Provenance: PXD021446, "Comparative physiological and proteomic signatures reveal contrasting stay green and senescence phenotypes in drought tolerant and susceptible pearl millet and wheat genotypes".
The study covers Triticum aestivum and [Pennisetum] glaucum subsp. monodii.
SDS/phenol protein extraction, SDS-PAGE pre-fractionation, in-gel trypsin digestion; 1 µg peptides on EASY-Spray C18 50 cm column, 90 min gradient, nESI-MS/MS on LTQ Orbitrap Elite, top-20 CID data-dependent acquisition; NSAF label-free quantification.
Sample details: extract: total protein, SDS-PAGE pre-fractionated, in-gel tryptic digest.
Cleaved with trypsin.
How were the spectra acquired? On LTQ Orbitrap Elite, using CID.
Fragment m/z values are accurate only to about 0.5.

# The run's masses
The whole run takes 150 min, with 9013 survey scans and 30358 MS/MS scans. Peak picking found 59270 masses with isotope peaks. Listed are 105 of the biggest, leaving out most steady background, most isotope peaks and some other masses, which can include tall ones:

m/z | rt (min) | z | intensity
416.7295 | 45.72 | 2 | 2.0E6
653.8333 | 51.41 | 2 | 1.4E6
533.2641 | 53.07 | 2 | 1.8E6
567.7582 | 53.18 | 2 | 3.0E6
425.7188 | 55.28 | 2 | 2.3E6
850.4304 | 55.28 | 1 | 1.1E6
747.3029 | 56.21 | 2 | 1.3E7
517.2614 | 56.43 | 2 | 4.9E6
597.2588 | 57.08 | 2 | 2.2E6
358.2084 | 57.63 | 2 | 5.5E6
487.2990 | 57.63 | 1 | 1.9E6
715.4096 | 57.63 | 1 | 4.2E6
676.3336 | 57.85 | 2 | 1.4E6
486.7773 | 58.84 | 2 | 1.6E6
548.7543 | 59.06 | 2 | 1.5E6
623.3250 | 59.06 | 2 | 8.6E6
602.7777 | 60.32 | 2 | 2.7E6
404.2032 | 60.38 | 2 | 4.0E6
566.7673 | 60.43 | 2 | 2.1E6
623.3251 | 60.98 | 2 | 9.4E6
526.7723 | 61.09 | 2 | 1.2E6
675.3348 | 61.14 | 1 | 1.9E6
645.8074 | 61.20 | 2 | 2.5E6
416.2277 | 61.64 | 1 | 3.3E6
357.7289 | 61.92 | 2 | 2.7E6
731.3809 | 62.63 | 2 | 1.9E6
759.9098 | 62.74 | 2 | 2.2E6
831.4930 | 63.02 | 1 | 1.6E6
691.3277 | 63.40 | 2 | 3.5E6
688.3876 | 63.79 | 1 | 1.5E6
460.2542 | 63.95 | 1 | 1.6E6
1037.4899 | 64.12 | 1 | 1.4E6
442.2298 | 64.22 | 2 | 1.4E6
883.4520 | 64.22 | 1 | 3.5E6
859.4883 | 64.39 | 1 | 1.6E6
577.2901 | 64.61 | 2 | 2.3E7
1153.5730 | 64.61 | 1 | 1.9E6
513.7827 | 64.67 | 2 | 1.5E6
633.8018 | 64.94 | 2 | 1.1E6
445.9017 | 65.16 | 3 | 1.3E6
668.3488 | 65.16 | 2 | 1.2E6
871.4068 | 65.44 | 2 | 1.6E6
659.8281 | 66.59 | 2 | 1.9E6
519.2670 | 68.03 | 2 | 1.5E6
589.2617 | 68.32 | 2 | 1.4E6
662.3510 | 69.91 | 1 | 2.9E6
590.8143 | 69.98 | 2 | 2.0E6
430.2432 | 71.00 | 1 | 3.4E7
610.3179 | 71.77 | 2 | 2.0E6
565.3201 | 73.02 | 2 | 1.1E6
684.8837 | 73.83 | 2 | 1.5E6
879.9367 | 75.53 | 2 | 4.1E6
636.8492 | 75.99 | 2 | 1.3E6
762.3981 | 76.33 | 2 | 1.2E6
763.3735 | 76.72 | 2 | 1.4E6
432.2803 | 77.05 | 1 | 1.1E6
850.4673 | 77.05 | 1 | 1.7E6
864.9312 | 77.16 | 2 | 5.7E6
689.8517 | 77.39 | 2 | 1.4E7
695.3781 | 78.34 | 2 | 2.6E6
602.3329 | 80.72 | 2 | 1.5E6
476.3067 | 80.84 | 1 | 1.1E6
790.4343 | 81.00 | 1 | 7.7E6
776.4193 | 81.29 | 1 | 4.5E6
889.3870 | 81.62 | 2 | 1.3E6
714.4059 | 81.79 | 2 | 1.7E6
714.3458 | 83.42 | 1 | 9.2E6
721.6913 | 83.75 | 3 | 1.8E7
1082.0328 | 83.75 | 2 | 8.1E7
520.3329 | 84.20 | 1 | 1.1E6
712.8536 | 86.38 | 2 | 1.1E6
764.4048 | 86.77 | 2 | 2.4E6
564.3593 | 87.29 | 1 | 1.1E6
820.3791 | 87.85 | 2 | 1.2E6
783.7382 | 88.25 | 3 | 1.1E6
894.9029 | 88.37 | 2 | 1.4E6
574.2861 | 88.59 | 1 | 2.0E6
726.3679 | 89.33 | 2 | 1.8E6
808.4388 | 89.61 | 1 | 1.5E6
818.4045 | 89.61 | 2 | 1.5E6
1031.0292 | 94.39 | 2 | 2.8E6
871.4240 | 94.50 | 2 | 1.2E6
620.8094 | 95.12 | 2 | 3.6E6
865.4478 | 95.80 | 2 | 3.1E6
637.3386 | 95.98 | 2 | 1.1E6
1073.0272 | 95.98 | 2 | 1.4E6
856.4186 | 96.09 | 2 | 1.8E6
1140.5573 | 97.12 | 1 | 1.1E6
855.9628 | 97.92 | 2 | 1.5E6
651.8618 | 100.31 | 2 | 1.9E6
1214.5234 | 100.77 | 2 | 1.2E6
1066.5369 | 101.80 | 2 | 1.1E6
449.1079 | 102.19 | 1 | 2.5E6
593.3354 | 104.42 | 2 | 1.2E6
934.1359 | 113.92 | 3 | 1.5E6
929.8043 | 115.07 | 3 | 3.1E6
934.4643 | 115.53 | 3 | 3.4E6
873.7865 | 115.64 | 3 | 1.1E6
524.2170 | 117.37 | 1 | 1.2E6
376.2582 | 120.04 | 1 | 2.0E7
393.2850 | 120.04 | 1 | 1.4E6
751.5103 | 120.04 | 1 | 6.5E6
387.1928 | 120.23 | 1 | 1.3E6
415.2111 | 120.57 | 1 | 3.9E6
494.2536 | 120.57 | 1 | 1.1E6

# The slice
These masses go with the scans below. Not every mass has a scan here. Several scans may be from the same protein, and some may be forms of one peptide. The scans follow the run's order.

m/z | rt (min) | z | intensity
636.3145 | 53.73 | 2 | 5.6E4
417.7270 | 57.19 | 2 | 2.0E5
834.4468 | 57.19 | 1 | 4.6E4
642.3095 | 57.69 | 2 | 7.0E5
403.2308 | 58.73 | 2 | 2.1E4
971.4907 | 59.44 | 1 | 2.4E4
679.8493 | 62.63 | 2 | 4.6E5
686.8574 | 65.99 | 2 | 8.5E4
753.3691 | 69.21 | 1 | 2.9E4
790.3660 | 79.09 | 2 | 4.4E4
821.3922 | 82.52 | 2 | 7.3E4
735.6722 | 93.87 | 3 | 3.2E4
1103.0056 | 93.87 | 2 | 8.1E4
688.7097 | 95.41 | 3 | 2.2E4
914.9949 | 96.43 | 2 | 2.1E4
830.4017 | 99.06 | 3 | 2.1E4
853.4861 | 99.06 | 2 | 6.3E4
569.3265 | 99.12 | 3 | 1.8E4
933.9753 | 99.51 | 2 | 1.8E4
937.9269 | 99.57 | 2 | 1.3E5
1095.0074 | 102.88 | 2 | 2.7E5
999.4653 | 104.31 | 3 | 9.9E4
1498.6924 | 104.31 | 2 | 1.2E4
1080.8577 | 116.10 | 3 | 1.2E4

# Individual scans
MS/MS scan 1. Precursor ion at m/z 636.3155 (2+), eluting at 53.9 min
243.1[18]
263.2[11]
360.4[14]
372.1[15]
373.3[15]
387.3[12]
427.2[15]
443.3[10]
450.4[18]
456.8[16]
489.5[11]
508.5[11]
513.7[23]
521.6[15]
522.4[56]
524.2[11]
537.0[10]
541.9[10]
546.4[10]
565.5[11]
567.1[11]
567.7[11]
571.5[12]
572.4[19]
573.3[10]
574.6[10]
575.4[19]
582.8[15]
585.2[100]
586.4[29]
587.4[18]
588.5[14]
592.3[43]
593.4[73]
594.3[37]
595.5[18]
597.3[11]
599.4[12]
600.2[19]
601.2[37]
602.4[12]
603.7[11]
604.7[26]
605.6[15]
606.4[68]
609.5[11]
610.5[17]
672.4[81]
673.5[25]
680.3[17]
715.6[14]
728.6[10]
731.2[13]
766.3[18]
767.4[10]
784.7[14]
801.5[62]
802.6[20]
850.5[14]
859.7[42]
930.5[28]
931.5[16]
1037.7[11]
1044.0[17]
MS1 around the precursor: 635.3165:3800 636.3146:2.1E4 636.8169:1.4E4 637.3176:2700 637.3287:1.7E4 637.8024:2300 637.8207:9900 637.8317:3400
Identified fragments:
360.4 y3
585.2 y5
672.4 y6
801.5 y7
930.5 y8
522.4 y9++
600.2 b5
443.3 a4
586.4 y5 isotope
673.5 y6 isotope
802.6 y7 isotope
931.5 y8 isotope
Suggested sequence: EVLEESPQNAR [confident]
From: Actin-related protein 4 (LOC123122570, A0A3B6MVE9, Triticum aestivum)

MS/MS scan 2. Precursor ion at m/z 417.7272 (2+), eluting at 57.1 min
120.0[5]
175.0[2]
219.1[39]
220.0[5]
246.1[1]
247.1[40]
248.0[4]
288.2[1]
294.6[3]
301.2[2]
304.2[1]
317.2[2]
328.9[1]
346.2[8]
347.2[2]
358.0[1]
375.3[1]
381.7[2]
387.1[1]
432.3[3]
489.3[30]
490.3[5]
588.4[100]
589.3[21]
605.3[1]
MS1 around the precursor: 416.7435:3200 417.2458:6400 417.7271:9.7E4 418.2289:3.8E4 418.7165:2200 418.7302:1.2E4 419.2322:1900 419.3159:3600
Identified fragments:
317.2 y3
432.3 y4
489.3 y5
588.4 y6
294.6 y6++
247.1 b2
346.2 b3
219.1 a2
Suggested sequence: FVVGDAAR [confident]
From: Phytocyanin domain-containing protein (CFC21_096755, A0A9R1LT18, Triticum aestivum)

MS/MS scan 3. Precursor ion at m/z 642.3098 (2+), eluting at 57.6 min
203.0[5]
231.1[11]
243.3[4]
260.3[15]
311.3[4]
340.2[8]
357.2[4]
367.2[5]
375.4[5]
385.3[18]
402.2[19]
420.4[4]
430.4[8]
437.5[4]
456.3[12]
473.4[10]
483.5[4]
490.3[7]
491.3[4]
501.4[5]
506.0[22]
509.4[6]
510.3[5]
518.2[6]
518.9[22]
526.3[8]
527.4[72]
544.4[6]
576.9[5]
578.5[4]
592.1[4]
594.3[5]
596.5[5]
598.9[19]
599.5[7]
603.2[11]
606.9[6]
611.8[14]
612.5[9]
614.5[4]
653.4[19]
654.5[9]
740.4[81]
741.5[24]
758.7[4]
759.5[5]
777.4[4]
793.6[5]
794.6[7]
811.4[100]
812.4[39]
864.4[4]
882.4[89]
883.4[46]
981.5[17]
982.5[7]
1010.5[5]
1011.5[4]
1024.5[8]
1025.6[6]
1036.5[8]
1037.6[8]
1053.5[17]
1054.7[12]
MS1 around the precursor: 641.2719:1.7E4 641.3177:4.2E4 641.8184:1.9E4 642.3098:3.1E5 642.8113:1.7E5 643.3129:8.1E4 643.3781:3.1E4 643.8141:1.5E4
Identified fragments:
260.3 y2
375.4 y3
490.3 y4
653.4 y5
740.4 y6
811.4 y7
882.4 y8
1053.5 y9
527.4 y9++
231.1 b2
402.2 b3
473.4 b4
544.4 b5
1024.5 b9
243.3 y2-NH3
357.2 y3-H2O
864.4 y8-H2O
1036.5 y9-NH3
385.3 b3-NH3
456.3 b4-NH3
526.3 b5-H2O
777.4 b7-NH3
654.5 y5 isotope
741.5 y6 isotope
812.4 y7 isotope
883.4 y8 isotope
1025.6 b9 isotope
1054.7 y9 isotope
Suggested sequence: TEK(carb)AASYDDIK [fairly confident]
From: Glyceraldehyde-3-phosphate dehydrogenase (LOC100415882, A0A3B6RKE8, Triticum aestivum)

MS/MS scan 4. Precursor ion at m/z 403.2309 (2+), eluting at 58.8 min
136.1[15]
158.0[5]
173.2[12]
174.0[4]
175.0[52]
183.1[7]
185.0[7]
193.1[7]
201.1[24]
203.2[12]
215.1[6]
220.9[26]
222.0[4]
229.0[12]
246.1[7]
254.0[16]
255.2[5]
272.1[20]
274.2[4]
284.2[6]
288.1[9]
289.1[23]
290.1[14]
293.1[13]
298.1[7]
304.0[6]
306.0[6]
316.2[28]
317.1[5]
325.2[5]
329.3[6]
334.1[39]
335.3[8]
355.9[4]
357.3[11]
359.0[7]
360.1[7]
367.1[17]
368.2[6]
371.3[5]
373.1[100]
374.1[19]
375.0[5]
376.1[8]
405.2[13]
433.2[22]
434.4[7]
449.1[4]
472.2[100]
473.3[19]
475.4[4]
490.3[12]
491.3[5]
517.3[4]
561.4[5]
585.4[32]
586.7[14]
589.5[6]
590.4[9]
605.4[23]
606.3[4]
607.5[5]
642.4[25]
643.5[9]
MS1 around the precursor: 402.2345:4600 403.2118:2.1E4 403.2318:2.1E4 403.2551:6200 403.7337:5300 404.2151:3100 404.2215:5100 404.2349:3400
Identified fragments:
175.0 y1
272.1 y2
373.1 y3
472.2 y4
585.4 y5
642.4 y6
220.9 b2
334.1 b3
433.2 b4
158.0 y1-NH3
254.0 y2-H2O
316.2 b3-H2O
193.1 a2
306.0 a3
374.1 y3 isotope
434.4 b4 isotope
473.3 y4 isotope
643.5 y6 isotope
Suggested sequence: YGLVTPR [tentative] or YGIVTPR [tentative]
I/L variants: identical fragment masses.
From: non-specific serine/threonine protein kinase (LOC123162479, A0A3B6SM96, Triticum aestivum)

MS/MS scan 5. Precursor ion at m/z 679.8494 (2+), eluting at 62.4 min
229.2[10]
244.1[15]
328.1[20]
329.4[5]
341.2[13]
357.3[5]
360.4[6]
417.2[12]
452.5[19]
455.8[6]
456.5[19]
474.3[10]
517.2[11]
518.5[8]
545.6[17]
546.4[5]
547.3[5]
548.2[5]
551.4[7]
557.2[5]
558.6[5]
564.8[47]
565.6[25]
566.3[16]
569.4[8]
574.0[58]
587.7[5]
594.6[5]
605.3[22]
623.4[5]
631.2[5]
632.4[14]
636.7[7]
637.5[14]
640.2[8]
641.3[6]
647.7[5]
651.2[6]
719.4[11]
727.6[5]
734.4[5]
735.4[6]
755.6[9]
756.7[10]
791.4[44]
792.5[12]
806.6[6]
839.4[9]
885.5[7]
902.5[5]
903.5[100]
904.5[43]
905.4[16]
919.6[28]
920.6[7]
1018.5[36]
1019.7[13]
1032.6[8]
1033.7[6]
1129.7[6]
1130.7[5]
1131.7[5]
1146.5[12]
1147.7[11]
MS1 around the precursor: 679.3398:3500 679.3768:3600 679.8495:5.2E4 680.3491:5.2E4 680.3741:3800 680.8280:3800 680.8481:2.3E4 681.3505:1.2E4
Identified fragments:
474.3 y4
632.4 y6
719.4 y7
360.4 y7++
903.5 y9
452.5 y9++
1018.5 y10
1146.5 y11
574.0 y11++
341.2 b3
640.2 b6
564.8 y11-H2O++
623.4 b6-NH3
904.5 y9 isotope
Suggested sequence: VIQDPSSSADALR [confident]
From: PCI domain-containing protein (CFC21_023877, A0A9R1J9H9, Triticum aestivum)

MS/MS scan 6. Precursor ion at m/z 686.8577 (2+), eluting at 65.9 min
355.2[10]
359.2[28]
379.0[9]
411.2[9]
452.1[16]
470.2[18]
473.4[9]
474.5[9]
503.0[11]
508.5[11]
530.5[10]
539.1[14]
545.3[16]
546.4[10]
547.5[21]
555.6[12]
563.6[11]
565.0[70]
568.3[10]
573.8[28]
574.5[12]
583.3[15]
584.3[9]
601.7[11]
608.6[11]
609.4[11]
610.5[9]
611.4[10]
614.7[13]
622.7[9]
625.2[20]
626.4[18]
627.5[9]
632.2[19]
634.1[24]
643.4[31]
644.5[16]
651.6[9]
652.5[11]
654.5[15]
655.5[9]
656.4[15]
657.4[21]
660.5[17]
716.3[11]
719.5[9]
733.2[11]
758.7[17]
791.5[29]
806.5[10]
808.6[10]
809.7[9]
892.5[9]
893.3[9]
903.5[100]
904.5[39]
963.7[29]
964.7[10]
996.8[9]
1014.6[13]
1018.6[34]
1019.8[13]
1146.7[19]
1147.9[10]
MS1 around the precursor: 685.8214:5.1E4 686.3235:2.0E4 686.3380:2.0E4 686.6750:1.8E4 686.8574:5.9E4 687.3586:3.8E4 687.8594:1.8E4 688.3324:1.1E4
Identified fragments:
359.2 y3
545.3 y5
632.2 y6
719.5 y7
806.5 y8
903.5 y9
1018.6 y10
1146.7 y11
573.8 y11++
355.2 b3
470.2 b4
654.5 b6
1014.6 b10
565.0 y11-H2O++
452.1 b4-H2O or y9++
904.5 y9 isotope
1019.8 y10 isotope
Suggested sequence: LIQDPSSSADALR [confident]
From: a variant or close relative of PCI domain-containing protein (CFC21_023877, A0A9R1J9H9, Triticum aestivum)

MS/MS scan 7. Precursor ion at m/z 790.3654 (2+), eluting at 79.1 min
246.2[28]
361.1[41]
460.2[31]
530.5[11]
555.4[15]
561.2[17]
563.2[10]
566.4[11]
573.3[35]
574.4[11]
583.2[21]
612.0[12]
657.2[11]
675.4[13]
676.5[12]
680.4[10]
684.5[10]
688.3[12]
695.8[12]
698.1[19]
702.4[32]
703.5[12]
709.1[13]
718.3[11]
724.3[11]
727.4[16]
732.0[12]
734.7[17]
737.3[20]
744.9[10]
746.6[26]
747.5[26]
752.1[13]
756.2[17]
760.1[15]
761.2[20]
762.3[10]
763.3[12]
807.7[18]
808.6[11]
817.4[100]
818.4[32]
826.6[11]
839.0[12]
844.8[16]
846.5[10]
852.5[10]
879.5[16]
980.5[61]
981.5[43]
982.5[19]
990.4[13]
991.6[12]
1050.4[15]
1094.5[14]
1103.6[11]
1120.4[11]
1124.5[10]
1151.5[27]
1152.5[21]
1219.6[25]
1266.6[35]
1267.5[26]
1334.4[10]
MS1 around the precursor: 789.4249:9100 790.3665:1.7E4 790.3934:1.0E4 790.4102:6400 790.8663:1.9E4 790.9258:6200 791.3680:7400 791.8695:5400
Identified fragments:
246.2 y2
361.1 y3
460.2 y4
573.3 y5
702.4 y6
817.4 y7
980.5 y8
1094.5 y9
1151.5 y10
1266.6 y11
763.3 b7
1120.4 b10
1219.6 b11
1334.4 b12
583.2 b6-NH3
990.4 b9-NH3
574.4 y5 isotope
703.5 y6 isotope
818.4 y7 isotope
981.5 y8 isotope
1152.5 y10 isotope
1267.5 y11 isotope
Suggested sequence: ALEDGNYDELVDAR [confident]
From: non-specific serine/threonine protein kinase (A0A3B5XWY6, Triticum aestivum)

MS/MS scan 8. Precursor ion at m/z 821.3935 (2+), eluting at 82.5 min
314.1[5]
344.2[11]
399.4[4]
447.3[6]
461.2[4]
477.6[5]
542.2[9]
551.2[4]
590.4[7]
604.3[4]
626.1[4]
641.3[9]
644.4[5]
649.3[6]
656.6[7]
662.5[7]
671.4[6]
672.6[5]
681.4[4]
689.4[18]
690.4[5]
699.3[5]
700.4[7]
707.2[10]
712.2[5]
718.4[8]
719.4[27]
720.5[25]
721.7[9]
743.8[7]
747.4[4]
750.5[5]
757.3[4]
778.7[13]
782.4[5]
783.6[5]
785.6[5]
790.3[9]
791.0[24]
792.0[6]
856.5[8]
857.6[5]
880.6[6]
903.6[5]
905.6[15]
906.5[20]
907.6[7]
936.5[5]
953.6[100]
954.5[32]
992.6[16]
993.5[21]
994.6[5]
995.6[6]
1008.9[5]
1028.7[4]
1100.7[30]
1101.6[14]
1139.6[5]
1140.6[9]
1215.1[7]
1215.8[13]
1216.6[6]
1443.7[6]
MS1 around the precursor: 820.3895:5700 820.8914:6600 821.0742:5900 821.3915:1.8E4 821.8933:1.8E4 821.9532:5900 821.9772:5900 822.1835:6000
Identified fragments:
641.3 y5
856.5 y7
953.6 y8
1100.7 y9
1215.8 y10
1443.7 y12
314.1 b3
542.2 b5
689.4 b6
936.5 y8-NH3
671.4 b6-H2O
399.4 a4
690.4 b6 isotope
857.6 y7 isotope
954.5 y8 isotope
1101.6 y9 isotope
1216.6 y10 isotope
Suggested sequence: VVDLDFPNTTDSYR [confident]
From: Actin-related protein 4 (LOC123122570, A0A3B6MVE9, Triticum aestivum)

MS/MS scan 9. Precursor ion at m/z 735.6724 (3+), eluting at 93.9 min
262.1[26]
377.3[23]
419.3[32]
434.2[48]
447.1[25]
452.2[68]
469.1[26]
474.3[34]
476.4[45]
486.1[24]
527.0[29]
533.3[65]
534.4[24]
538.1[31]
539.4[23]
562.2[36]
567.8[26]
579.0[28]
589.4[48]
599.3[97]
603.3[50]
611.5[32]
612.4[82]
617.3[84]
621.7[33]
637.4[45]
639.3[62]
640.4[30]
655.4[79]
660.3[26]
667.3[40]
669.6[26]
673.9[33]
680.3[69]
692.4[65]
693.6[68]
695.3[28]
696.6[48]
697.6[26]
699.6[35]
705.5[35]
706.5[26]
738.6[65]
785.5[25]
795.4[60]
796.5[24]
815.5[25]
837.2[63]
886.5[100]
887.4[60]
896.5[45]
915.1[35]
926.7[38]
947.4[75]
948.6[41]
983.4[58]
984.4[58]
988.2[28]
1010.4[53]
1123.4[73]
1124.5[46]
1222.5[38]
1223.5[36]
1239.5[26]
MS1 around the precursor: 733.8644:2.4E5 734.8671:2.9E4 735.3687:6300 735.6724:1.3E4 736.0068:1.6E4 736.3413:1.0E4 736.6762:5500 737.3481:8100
Identified fragments:
262.1 y2
377.3 y3
434.2 y4
533.3 y5
680.3 y6
795.4 y7
896.5 y8
983.4 y9
538.1 b5
637.4 b6
1010.4 b9
1123.4 b10
562.2 b10++
1222.5 b11
655.4 b12++
837.2 b15++
886.5 b16++
915.1 b17++
534.4 y5 isotope
796.5 y7 isotope
1124.5 b10 isotope
1223.5 b11 isotope
Suggested sequence: GIM(ox)GYVEEDLVSTDFVGDSR [confident]
From: Glyceraldehyde-3-phosphate dehydrogenase (LOC100415882, A0A3B6RKE8, Triticum aestivum)

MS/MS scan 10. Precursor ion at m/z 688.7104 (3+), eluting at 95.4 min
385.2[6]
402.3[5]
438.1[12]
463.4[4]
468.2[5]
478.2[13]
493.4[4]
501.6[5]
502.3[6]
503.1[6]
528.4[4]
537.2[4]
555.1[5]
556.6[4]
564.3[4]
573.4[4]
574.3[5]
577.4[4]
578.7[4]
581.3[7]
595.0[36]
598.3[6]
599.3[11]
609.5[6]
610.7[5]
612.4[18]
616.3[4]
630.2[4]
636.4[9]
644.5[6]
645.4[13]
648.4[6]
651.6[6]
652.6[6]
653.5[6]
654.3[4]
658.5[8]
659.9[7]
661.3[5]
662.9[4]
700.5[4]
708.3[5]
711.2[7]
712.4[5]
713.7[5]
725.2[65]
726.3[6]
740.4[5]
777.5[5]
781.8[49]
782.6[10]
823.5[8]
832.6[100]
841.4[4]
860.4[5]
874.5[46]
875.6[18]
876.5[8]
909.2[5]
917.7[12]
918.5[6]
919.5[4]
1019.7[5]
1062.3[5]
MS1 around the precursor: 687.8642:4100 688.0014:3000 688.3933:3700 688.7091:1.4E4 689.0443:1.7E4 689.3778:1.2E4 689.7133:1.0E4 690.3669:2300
Identified fragments:
478.2 y4
577.4 y5
777.5 y7
874.5 y8
595.0 y11++
725.2 y13++
781.8 y14++
917.7 y16++
612.4 y16+++
402.3 b3
616.3 b5
599.3 b5-NH3
875.6 y8 isotope
Suggested sequence: DDK(carb)TLLFGEKPVTVFGVR [fairly confident]
From: Glyceraldehyde-3-phosphate dehydrogenase (LOC100415882, A0A3B6RKE8, Triticum aestivum)

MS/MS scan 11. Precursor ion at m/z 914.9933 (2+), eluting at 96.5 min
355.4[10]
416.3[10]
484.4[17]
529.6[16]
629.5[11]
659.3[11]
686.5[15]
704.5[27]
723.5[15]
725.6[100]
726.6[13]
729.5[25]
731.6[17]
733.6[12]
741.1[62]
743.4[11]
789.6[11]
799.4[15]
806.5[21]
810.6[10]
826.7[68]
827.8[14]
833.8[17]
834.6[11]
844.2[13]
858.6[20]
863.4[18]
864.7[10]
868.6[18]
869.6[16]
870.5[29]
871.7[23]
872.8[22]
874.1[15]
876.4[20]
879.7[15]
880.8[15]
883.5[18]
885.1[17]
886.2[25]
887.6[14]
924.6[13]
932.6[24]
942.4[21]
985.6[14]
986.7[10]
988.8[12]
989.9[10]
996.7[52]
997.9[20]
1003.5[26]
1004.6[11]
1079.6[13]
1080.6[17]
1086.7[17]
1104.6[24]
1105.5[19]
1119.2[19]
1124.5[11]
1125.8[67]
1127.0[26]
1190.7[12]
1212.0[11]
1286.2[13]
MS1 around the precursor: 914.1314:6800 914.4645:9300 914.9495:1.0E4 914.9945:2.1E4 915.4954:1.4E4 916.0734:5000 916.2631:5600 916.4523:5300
Identified fragments:
416.3 y3
725.6 y6
826.7 y7
996.7 y9
1125.8 y10
704.5 b7
932.6 b9
1003.5 b10
1104.6 b11
879.7 y8-H2O
686.5 b7-H2O
985.6 b10-H2O
1086.7 b11-H2O
726.6 y6 isotope
827.8 y7 isotope
986.7 b10-H2O isotope
997.9 y9 isotope
1004.6 b10 isotope
1105.5 b11 isotope
Suggested sequence: SFDPSGLEVATPVLLQR [confident]
From: FG-GAP repeat-containing protein (LOC123047379, A0A3B6CGF2, Triticum aestivum)

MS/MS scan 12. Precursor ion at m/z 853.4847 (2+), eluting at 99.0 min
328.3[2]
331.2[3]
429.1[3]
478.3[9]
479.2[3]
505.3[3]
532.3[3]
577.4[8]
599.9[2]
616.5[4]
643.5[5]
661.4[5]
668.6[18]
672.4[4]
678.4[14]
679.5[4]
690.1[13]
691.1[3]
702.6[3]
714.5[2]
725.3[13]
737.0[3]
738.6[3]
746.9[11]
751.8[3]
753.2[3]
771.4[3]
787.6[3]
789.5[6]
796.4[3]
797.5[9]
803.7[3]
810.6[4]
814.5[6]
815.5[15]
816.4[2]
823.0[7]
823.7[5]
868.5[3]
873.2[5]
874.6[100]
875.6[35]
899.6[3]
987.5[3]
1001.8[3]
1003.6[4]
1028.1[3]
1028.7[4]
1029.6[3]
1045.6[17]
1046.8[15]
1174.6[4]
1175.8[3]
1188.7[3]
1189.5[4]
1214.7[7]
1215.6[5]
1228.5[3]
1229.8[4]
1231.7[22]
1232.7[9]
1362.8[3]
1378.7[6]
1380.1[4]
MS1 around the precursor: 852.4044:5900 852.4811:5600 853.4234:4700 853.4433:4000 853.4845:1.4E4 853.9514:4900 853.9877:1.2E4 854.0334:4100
Relative to scan 10, the neutral mass is about 358.15 Da lighter. Recurring here: scan 10's y4, y5 and y8.
Identified fragments:
331.2 y3
478.3 y4
577.4 y5
678.4 y6
874.6 y8
1045.6 y9
1174.6 y10
1231.7 y11
1378.7 y12
690.1 y12++
746.9 y13++
328.3 b3
532.3 b5
1214.7 y11-NH3
643.5 b6-H2O
814.5 b7-H2O
815.5 b7-NH3
479.2 y4 isotope
679.5 y6 isotope
816.4 b7-NH3 isotope
875.6 y8 isotope
1215.6 y11-NH3 isotope
1232.7 y11 isotope
Suggested sequence: TLLFGEK(carb)PVTVFGVR [fairly confident]
From: Glyceraldehyde-3-phosphate dehydrogenase (LOC100415882, A0A3B6RKE8, Triticum aestivum)

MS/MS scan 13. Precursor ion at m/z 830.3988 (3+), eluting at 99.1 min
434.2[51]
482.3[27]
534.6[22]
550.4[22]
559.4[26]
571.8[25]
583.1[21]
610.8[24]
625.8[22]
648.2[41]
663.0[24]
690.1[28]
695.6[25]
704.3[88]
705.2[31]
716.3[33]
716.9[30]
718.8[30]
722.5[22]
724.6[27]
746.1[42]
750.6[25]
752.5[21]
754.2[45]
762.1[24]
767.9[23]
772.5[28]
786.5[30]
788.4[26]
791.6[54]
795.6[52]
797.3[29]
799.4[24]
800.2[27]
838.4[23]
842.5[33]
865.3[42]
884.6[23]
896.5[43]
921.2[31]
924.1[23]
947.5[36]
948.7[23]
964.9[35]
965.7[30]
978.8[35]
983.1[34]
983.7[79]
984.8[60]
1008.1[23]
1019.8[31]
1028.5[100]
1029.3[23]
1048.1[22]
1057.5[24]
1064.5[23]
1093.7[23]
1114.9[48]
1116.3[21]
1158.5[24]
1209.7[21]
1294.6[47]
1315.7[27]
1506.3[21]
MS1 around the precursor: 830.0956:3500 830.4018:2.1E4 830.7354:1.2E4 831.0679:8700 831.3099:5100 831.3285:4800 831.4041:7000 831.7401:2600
Identified fragments:
434.2 y4
795.6 y7
896.5 y8
983.1 y9
1294.6 b11
648.2 b11++
704.3 b12++
754.2 b13++
797.3 b14++
978.8 b17++
1028.5 b18++
1057.5 b19++
1114.9 b20++
1158.5 b21++
1064.5 y10-H2O
788.4 b14-H2O++
1048.1 b19-H2O++
Suggested sequence: LK(carb)GIM(ox)GYVEEDLVSTDFVGDSR [tentative] or (carb)-LKGIM(ox)GYVEEDLVSTDFVGDSR [doubtful]
The doubt is over which residue is modified.
From: Glyceraldehyde-3-phosphate dehydrogenase (LOC100415882, A0A3B6RKE8, Triticum aestivum), if the peptide is right

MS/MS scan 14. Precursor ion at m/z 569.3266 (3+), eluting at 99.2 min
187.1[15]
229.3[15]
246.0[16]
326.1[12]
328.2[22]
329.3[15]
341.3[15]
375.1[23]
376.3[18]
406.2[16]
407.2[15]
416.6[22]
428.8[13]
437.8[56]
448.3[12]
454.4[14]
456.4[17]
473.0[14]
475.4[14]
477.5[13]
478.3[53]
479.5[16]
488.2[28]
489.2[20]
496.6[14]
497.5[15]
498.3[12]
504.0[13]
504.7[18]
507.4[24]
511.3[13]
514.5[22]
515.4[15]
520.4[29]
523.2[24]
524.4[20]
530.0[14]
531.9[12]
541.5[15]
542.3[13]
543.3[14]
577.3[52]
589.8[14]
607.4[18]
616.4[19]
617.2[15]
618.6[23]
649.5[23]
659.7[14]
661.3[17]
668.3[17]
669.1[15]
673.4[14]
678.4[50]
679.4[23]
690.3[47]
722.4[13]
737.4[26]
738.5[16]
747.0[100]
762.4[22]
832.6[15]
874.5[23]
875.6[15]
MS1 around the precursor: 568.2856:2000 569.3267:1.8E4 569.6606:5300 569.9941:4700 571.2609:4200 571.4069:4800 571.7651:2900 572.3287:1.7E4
Same neutral mass as scan 12, at another charge and at about the same time. Recurring here: that scan's b3, y4, y5, y6, y8 and y12++.
Identified fragments:
478.3 y4
577.3 y5
678.4 y6
874.5 y8
437.8 y8++
616.4 y11++
690.3 y12++
328.2 b3
475.4 b4
661.3 b6
479.5 y4 isotope
679.4 y6 isotope
875.6 y8 isotope
Suggested sequence: TLLFGEK(carb)PVTVFGVR [fairly confident]
From: Glyceraldehyde-3-phosphate dehydrogenase (LOC100415882, A0A3B6RKE8, Triticum aestivum)

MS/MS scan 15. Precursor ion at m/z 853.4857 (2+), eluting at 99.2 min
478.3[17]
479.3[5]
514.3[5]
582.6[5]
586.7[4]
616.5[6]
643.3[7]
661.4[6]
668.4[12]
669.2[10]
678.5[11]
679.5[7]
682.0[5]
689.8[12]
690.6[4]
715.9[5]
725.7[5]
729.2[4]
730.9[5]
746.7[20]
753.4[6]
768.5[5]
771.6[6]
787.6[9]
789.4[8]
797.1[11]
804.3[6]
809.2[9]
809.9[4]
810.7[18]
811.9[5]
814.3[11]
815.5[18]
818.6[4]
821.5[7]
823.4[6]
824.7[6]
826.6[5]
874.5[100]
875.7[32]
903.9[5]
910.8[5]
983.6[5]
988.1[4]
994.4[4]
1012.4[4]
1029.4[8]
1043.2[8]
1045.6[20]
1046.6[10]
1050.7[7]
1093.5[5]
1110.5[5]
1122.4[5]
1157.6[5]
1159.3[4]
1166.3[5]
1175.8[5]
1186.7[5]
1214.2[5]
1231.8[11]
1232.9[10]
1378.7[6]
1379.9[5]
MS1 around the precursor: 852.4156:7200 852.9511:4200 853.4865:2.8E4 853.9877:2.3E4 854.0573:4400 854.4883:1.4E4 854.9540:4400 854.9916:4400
Same neutral mass as scan 14, at another charge and at about the same time. The peaks in common include that scan's y4, y6, y8, y11++ and y12++.
Identified fragments:
478.3 y4
678.5 y6
874.5 y8
1045.6 y9
1231.8 y11
616.5 y11++
1378.7 y12
689.8 y12++
746.7 y13++
1157.6 y10-NH3
514.3 b5-H2O
643.3 b6-H2O
815.5 b7-NH3
479.3 y4 isotope
875.7 y8 isotope
1046.6 y9 isotope
1232.9 y11 isotope
1379.9 y12 isotope
Suggested sequence: TLLFGEK(carb)PVTVFGVR [fairly confident]
From: Glyceraldehyde-3-phosphate dehydrogenase (LOC100415882, A0A3B6RKE8, Triticum aestivum)

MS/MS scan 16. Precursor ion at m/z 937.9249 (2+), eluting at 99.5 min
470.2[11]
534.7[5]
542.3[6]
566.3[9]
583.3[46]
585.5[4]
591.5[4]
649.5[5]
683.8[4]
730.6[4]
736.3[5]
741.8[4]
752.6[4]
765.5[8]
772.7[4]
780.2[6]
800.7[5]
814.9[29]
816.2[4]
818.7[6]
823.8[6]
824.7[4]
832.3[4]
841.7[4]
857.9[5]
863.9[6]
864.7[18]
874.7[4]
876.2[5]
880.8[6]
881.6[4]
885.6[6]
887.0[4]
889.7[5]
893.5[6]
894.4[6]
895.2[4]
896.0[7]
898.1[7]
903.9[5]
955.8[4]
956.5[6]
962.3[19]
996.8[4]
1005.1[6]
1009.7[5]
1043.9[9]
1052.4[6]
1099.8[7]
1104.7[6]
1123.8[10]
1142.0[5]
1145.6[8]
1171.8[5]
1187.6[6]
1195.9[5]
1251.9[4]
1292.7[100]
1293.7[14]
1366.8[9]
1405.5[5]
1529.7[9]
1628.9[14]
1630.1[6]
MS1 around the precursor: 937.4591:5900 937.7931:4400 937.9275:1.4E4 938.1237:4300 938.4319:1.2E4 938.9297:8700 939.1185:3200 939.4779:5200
Identified fragments:
752.6 y7
1009.7 y10
1292.7 y12
470.2 b4
583.3 b5
1052.4 b9
1123.8 b10
1251.9 b12
1366.8 b13
1529.7 b14
1628.9 b15
566.3 b5-NH3
1293.7 y12 isotope
1630.1 b15 isotope
Suggested sequence: NPEEIPWGEAGADYVVE [confident]
From: Glyceraldehyde-3-phosphate dehydrogenase (LOC100415882, A0A3B6RKE8, Triticum aestivum)

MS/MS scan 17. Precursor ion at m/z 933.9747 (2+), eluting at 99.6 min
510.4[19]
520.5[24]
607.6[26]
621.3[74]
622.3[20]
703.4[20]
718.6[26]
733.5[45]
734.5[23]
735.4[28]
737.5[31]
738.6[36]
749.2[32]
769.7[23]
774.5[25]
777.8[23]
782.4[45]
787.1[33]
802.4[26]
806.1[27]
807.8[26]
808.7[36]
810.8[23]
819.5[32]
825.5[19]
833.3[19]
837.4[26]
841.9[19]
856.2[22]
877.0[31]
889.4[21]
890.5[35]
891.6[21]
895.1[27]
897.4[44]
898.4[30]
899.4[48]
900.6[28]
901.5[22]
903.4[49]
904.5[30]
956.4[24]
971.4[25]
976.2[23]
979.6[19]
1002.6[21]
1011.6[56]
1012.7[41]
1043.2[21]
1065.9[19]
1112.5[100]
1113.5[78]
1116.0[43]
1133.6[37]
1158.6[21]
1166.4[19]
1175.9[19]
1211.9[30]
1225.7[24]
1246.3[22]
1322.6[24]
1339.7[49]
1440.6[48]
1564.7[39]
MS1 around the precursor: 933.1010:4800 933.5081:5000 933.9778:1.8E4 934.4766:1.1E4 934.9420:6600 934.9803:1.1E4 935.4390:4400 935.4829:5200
Identified fragments:
621.3 y5
897.4 y7
1011.6 y8
1112.5 y9
1225.7 y10
1339.7 y11
1440.6 y12
1133.6 b10
510.4 b5-H2O
737.5 b7-H2O
622.3 y5 isotope
898.4 y7 isotope
1012.7 y8 isotope
1113.5 y9 isotope
Suggested sequence: ELAITNLTNYLTEESR [confident]
From: PCI domain-containing protein (CFC21_023877, A0A9R1J9H9, Triticum aestivum)

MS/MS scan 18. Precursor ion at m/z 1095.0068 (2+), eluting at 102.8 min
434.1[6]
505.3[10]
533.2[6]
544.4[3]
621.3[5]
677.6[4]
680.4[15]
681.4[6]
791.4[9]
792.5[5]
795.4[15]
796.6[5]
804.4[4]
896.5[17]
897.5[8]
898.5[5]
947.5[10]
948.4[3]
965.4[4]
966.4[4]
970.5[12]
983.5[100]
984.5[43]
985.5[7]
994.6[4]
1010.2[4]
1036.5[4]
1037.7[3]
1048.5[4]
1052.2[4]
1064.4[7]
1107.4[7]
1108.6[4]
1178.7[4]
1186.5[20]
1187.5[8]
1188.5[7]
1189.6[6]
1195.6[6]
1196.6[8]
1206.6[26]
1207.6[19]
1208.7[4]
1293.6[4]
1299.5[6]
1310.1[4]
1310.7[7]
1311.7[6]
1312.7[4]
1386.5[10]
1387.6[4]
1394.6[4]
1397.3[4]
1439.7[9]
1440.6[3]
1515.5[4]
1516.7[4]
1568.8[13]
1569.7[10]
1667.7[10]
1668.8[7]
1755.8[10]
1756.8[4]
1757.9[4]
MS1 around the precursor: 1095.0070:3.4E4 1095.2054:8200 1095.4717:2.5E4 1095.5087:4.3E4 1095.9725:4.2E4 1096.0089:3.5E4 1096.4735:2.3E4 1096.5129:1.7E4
Compared with scan 9, this peptide measures about 16.00 Da lighter. Recurring here: that scan's y4, y5, y6, y7, y8 and y9. Moved by the same mass: that scan's b6 to 621.3, b9 to 994.6, b10 to 1107.4, b11 to 1206.6.
Identified fragments:
434.1 y4
533.2 y5
680.4 y6
795.4 y7
896.5 y8
983.5 y9
1195.6 y11
1310.7 y12
1439.7 y13
1568.8 y14
1667.7 y15
1010.2 y18++
621.3 b6
994.6 b9
1107.4 b10
1206.6 b11
1394.6 b13
1755.8 b16
965.4 y9-H2O
505.3 b5-NH3
681.4 y6 isotope
897.5 y8 isotope
984.5 y9 isotope
1108.6 b10 isotope
1207.6 b11 isotope
1311.7 y12 isotope
1440.6 y13 isotope
1569.7 y14 isotope
1668.8 y15 isotope
1756.8 b16 isotope
Suggested sequence: GIMGYVEEDLVSTDFVGDSR [confident]
From: Glyceraldehyde-3-phosphate dehydrogenase (LOC100415882, A0A3B6RKE8, Triticum aestivum)

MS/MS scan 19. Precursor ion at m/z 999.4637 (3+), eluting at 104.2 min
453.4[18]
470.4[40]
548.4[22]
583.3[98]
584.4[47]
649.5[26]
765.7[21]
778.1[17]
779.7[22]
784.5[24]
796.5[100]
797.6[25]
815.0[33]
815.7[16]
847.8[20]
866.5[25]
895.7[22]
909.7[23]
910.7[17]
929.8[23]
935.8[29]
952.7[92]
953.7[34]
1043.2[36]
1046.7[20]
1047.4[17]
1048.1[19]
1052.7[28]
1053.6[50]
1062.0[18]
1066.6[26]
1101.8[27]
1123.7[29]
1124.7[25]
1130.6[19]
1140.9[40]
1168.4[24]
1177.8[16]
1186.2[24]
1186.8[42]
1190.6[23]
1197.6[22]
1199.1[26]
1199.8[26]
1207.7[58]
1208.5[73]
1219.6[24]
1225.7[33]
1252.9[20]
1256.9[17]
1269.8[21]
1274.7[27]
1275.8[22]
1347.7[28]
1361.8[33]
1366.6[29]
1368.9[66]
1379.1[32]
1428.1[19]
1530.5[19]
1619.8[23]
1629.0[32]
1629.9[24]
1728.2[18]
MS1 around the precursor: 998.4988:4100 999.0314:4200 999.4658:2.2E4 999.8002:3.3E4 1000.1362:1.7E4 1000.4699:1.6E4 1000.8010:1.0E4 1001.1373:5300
Against scan 16, this peptide measures about 1121.53 Da heavier. The peaks in common include scan 16's b4, b5, b9, b13 and b15.
Identified fragments:
548.4 y4
649.5 y5
796.5 y6
895.7 y7
952.7 y8
1053.6 y9
1140.9 y10
1269.8 y11
1368.9 y12
1207.7 y22++
470.4 b4
583.3 b5
866.5 b7
1052.7 b9
1366.6 b13
765.7 b14++
1629.0 b15
815.0 b15++
1728.2 b16
453.4 b4-NH3
1123.7 b10 or y10-NH3
584.4 b5 isotope
797.6 y6 isotope
953.7 y8 isotope
1629.9 b15 isotope
Suggested sequence: NPEEIPWGEAGADYVVESTGVFTDK(carb)DK [fairly confident]
From: Glyceraldehyde-3-phosphate dehydrogenase (LOC100415882, A0A3B6RKE8, Triticum aestivum)

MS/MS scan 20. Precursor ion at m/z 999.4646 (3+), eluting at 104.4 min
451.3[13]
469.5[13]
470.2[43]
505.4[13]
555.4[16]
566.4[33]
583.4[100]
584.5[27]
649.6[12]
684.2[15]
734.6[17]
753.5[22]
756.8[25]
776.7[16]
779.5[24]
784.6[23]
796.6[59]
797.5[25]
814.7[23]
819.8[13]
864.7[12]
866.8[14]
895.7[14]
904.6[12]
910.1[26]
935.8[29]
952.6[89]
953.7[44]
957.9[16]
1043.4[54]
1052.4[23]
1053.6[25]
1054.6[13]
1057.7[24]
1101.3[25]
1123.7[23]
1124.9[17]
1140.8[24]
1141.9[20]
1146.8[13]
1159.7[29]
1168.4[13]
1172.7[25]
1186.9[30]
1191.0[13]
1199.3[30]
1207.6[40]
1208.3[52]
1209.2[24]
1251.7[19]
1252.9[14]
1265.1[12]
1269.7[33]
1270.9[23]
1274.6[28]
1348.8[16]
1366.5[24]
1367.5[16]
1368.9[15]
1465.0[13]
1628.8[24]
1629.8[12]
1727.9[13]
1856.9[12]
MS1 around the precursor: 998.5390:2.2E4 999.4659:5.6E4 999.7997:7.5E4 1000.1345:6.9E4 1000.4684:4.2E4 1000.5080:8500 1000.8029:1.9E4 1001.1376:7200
The same precursor as scan 19 and at about the same time. Recurring here: that scan's y5, y6, y7, y8, y9, y10, y11 and y22++.
Identified fragments:
649.6 y5
796.6 y6
895.7 y7
952.6 y8
1053.6 y9
1140.8 y10
1269.7 y11
734.6 y13++
1207.6 y22++
470.2 b4
583.4 b5
1123.7 b10
1251.7 b12
1366.5 b13
684.2 b13++
1628.8 b15
1727.9 b16
1856.9 b17
1101.3 b21++
779.5 y6-NH3
566.4 b5-NH3
1348.8 b13-H2O
555.4 a5
864.7 b16++ or y15-H2O++
584.5 b5 isotope
797.5 y6 isotope
953.7 y8 isotope
1054.6 y9 isotope
1141.9 y10 isotope
1270.9 y11 isotope
1367.5 b13 isotope
1629.8 b15 isotope
Suggested sequence: NPEEIPWGEAGADYVVESTGVFTDK(carb)DK [fairly confident]
From: Glyceraldehyde-3-phosphate dehydrogenase (LOC100415882, A0A3B6RKE8, Triticum aestivum)

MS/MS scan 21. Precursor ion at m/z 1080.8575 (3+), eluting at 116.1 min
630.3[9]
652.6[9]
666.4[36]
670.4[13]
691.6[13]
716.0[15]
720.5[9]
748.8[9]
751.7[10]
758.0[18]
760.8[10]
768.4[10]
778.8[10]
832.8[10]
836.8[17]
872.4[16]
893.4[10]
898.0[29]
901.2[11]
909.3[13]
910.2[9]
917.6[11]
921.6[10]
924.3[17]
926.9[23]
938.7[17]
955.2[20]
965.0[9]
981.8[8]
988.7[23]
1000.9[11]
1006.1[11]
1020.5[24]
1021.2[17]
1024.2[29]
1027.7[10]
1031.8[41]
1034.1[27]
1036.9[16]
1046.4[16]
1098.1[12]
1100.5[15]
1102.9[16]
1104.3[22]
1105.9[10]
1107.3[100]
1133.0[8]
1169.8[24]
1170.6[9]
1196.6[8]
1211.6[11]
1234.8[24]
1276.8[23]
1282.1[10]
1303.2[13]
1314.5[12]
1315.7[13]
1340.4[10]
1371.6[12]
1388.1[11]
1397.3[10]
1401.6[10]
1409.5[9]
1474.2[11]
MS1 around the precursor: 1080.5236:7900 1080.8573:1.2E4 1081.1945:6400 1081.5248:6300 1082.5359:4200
Identified fragments:
1314.5 y10
1169.8 b11
1170.6 b11 isotope
Suggested sequence: VALQSDDVELVAVNDPFITTEYMTYMFK selected as M+1 [doubtful] or VALQSDDVELVAVN(deam)DPFITTEYMTYMFK [doubtful]
The extra dalton could be deamidation or an isotope peak.
From: Glyceraldehyde-3-phosphate dehydrogenase (LOC100415882, A0A3B6RKE8, Triticum aestivum), if the peptide is right

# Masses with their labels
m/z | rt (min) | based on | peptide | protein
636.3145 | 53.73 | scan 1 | EVLEESPQNAR | Actin-related protein 4 (A0A3B6MVE9)
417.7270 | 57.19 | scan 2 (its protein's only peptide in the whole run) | FVVGDAAR | Phytocyanin domain-containing protein (A0A9R1LT18) (rests on one peptide)
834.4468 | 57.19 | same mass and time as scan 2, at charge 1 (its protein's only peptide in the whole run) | FVVGDAAR | Phytocyanin domain-containing protein (A0A9R1LT18) (rests on one peptide)
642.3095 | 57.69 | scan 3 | TEK(carb)AASYDDIK | Glyceraldehyde-3-phosphate dehydrogenase (A0A3B6RKE8)
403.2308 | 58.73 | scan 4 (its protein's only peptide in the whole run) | YGLVTPR (I or L uncertain) | non-specific serine/threonine protein kinase (A0A3B6SM96) (rests on one peptide)
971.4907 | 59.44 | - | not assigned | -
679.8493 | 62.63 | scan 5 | VIQDPSSSADALR | PCI domain-containing protein (A0A9R1J9H9)
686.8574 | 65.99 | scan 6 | LIQDPSSSADALR | a variant or close relative of PCI domain-containing protein (A0A9R1J9H9)
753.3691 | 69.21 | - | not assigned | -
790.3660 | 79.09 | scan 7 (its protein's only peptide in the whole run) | ALEDGNYDELVDAR | non-specific serine/threonine protein kinase (A0A3B5XWY6) (rests on one peptide)
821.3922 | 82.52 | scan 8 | VVDLDFPNTTDSYR | Actin-related protein 4 (A0A3B6MVE9)
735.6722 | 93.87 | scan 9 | GIM(ox)GYVEEDLVSTDFVGDSR | Glyceraldehyde-3-phosphate dehydrogenase (A0A3B6RKE8)
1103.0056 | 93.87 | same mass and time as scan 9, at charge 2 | GIM(ox)GYVEEDLVSTDFVGDSR | Glyceraldehyde-3-phosphate dehydrogenase (A0A3B6RKE8)
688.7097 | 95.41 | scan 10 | DDK(carb)TLLFGEKPVTVFGVR | Glyceraldehyde-3-phosphate dehydrogenase (A0A3B6RKE8)
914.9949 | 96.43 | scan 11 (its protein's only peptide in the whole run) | SFDPSGLEVATPVLLQR | FG-GAP repeat-containing protein (A0A3B6CGF2) (rests on one peptide)
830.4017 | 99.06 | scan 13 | LK(carb)GIM(ox)GYVEEDLVSTDFVGDSR (only a guess) | Glyceraldehyde-3-phosphate dehydrogenase (A0A3B6RKE8), if the peptide is right
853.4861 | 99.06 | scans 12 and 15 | TLLFGEK(carb)PVTVFGVR | Glyceraldehyde-3-phosphate dehydrogenase (A0A3B6RKE8)
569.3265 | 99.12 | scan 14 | TLLFGEK(carb)PVTVFGVR | Glyceraldehyde-3-phosphate dehydrogenase (A0A3B6RKE8)
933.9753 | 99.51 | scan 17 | ELAITNLTNYLTEESR | PCI domain-containing protein (A0A9R1J9H9)
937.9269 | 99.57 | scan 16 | NPEEIPWGEAGADYVVE | Glyceraldehyde-3-phosphate dehydrogenase (A0A3B6RKE8)
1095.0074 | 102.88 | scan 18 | GIMGYVEEDLVSTDFVGDSR | Glyceraldehyde-3-phosphate dehydrogenase (A0A3B6RKE8)
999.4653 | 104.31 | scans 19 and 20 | NPEEIPWGEAGADYVVESTGVFTDK(carb)DK | Glyceraldehyde-3-phosphate dehydrogenase (A0A3B6RKE8)
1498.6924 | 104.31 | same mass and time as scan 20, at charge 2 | NPEEIPWGEAGADYVVESTGVFTDK(carb)DK | Glyceraldehyde-3-phosphate dehydrogenase (A0A3B6RKE8)
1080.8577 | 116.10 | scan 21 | VALQSDDVELVAVNDPFITTEYMTYMFK selected as M+1 (only a guess) | Glyceraldehyde-3-phosphate dehydrogenase (A0A3B6RKE8), if the peptide is right

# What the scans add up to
- Scans 1 and 8: 2 peptides of Actin-related protein 4 (LOC123122570, A0A3B6MVE9, Triticum aestivum). These scans cover residues 245-258 and 381-391 of its 443 residues.
- Scans 3, 9, 10, 12, 14, 15, 16, 18, 19 and 20: 6 peptides of Glyceraldehyde-3-phosphate dehydrogenase (LOC100415882, A0A3B6RKE8, Triticum aestivum). These scans cover residues 65-109, 251-261 and 274-293 of its 345 residues. Scans 13 and 21 may belong here too.
- Scans 5, 6 and 17: 3 peptides of PCI domain-containing protein (CFC21_023877, A0A9R1J9H9, Triticum aestivum) or of its close relatives.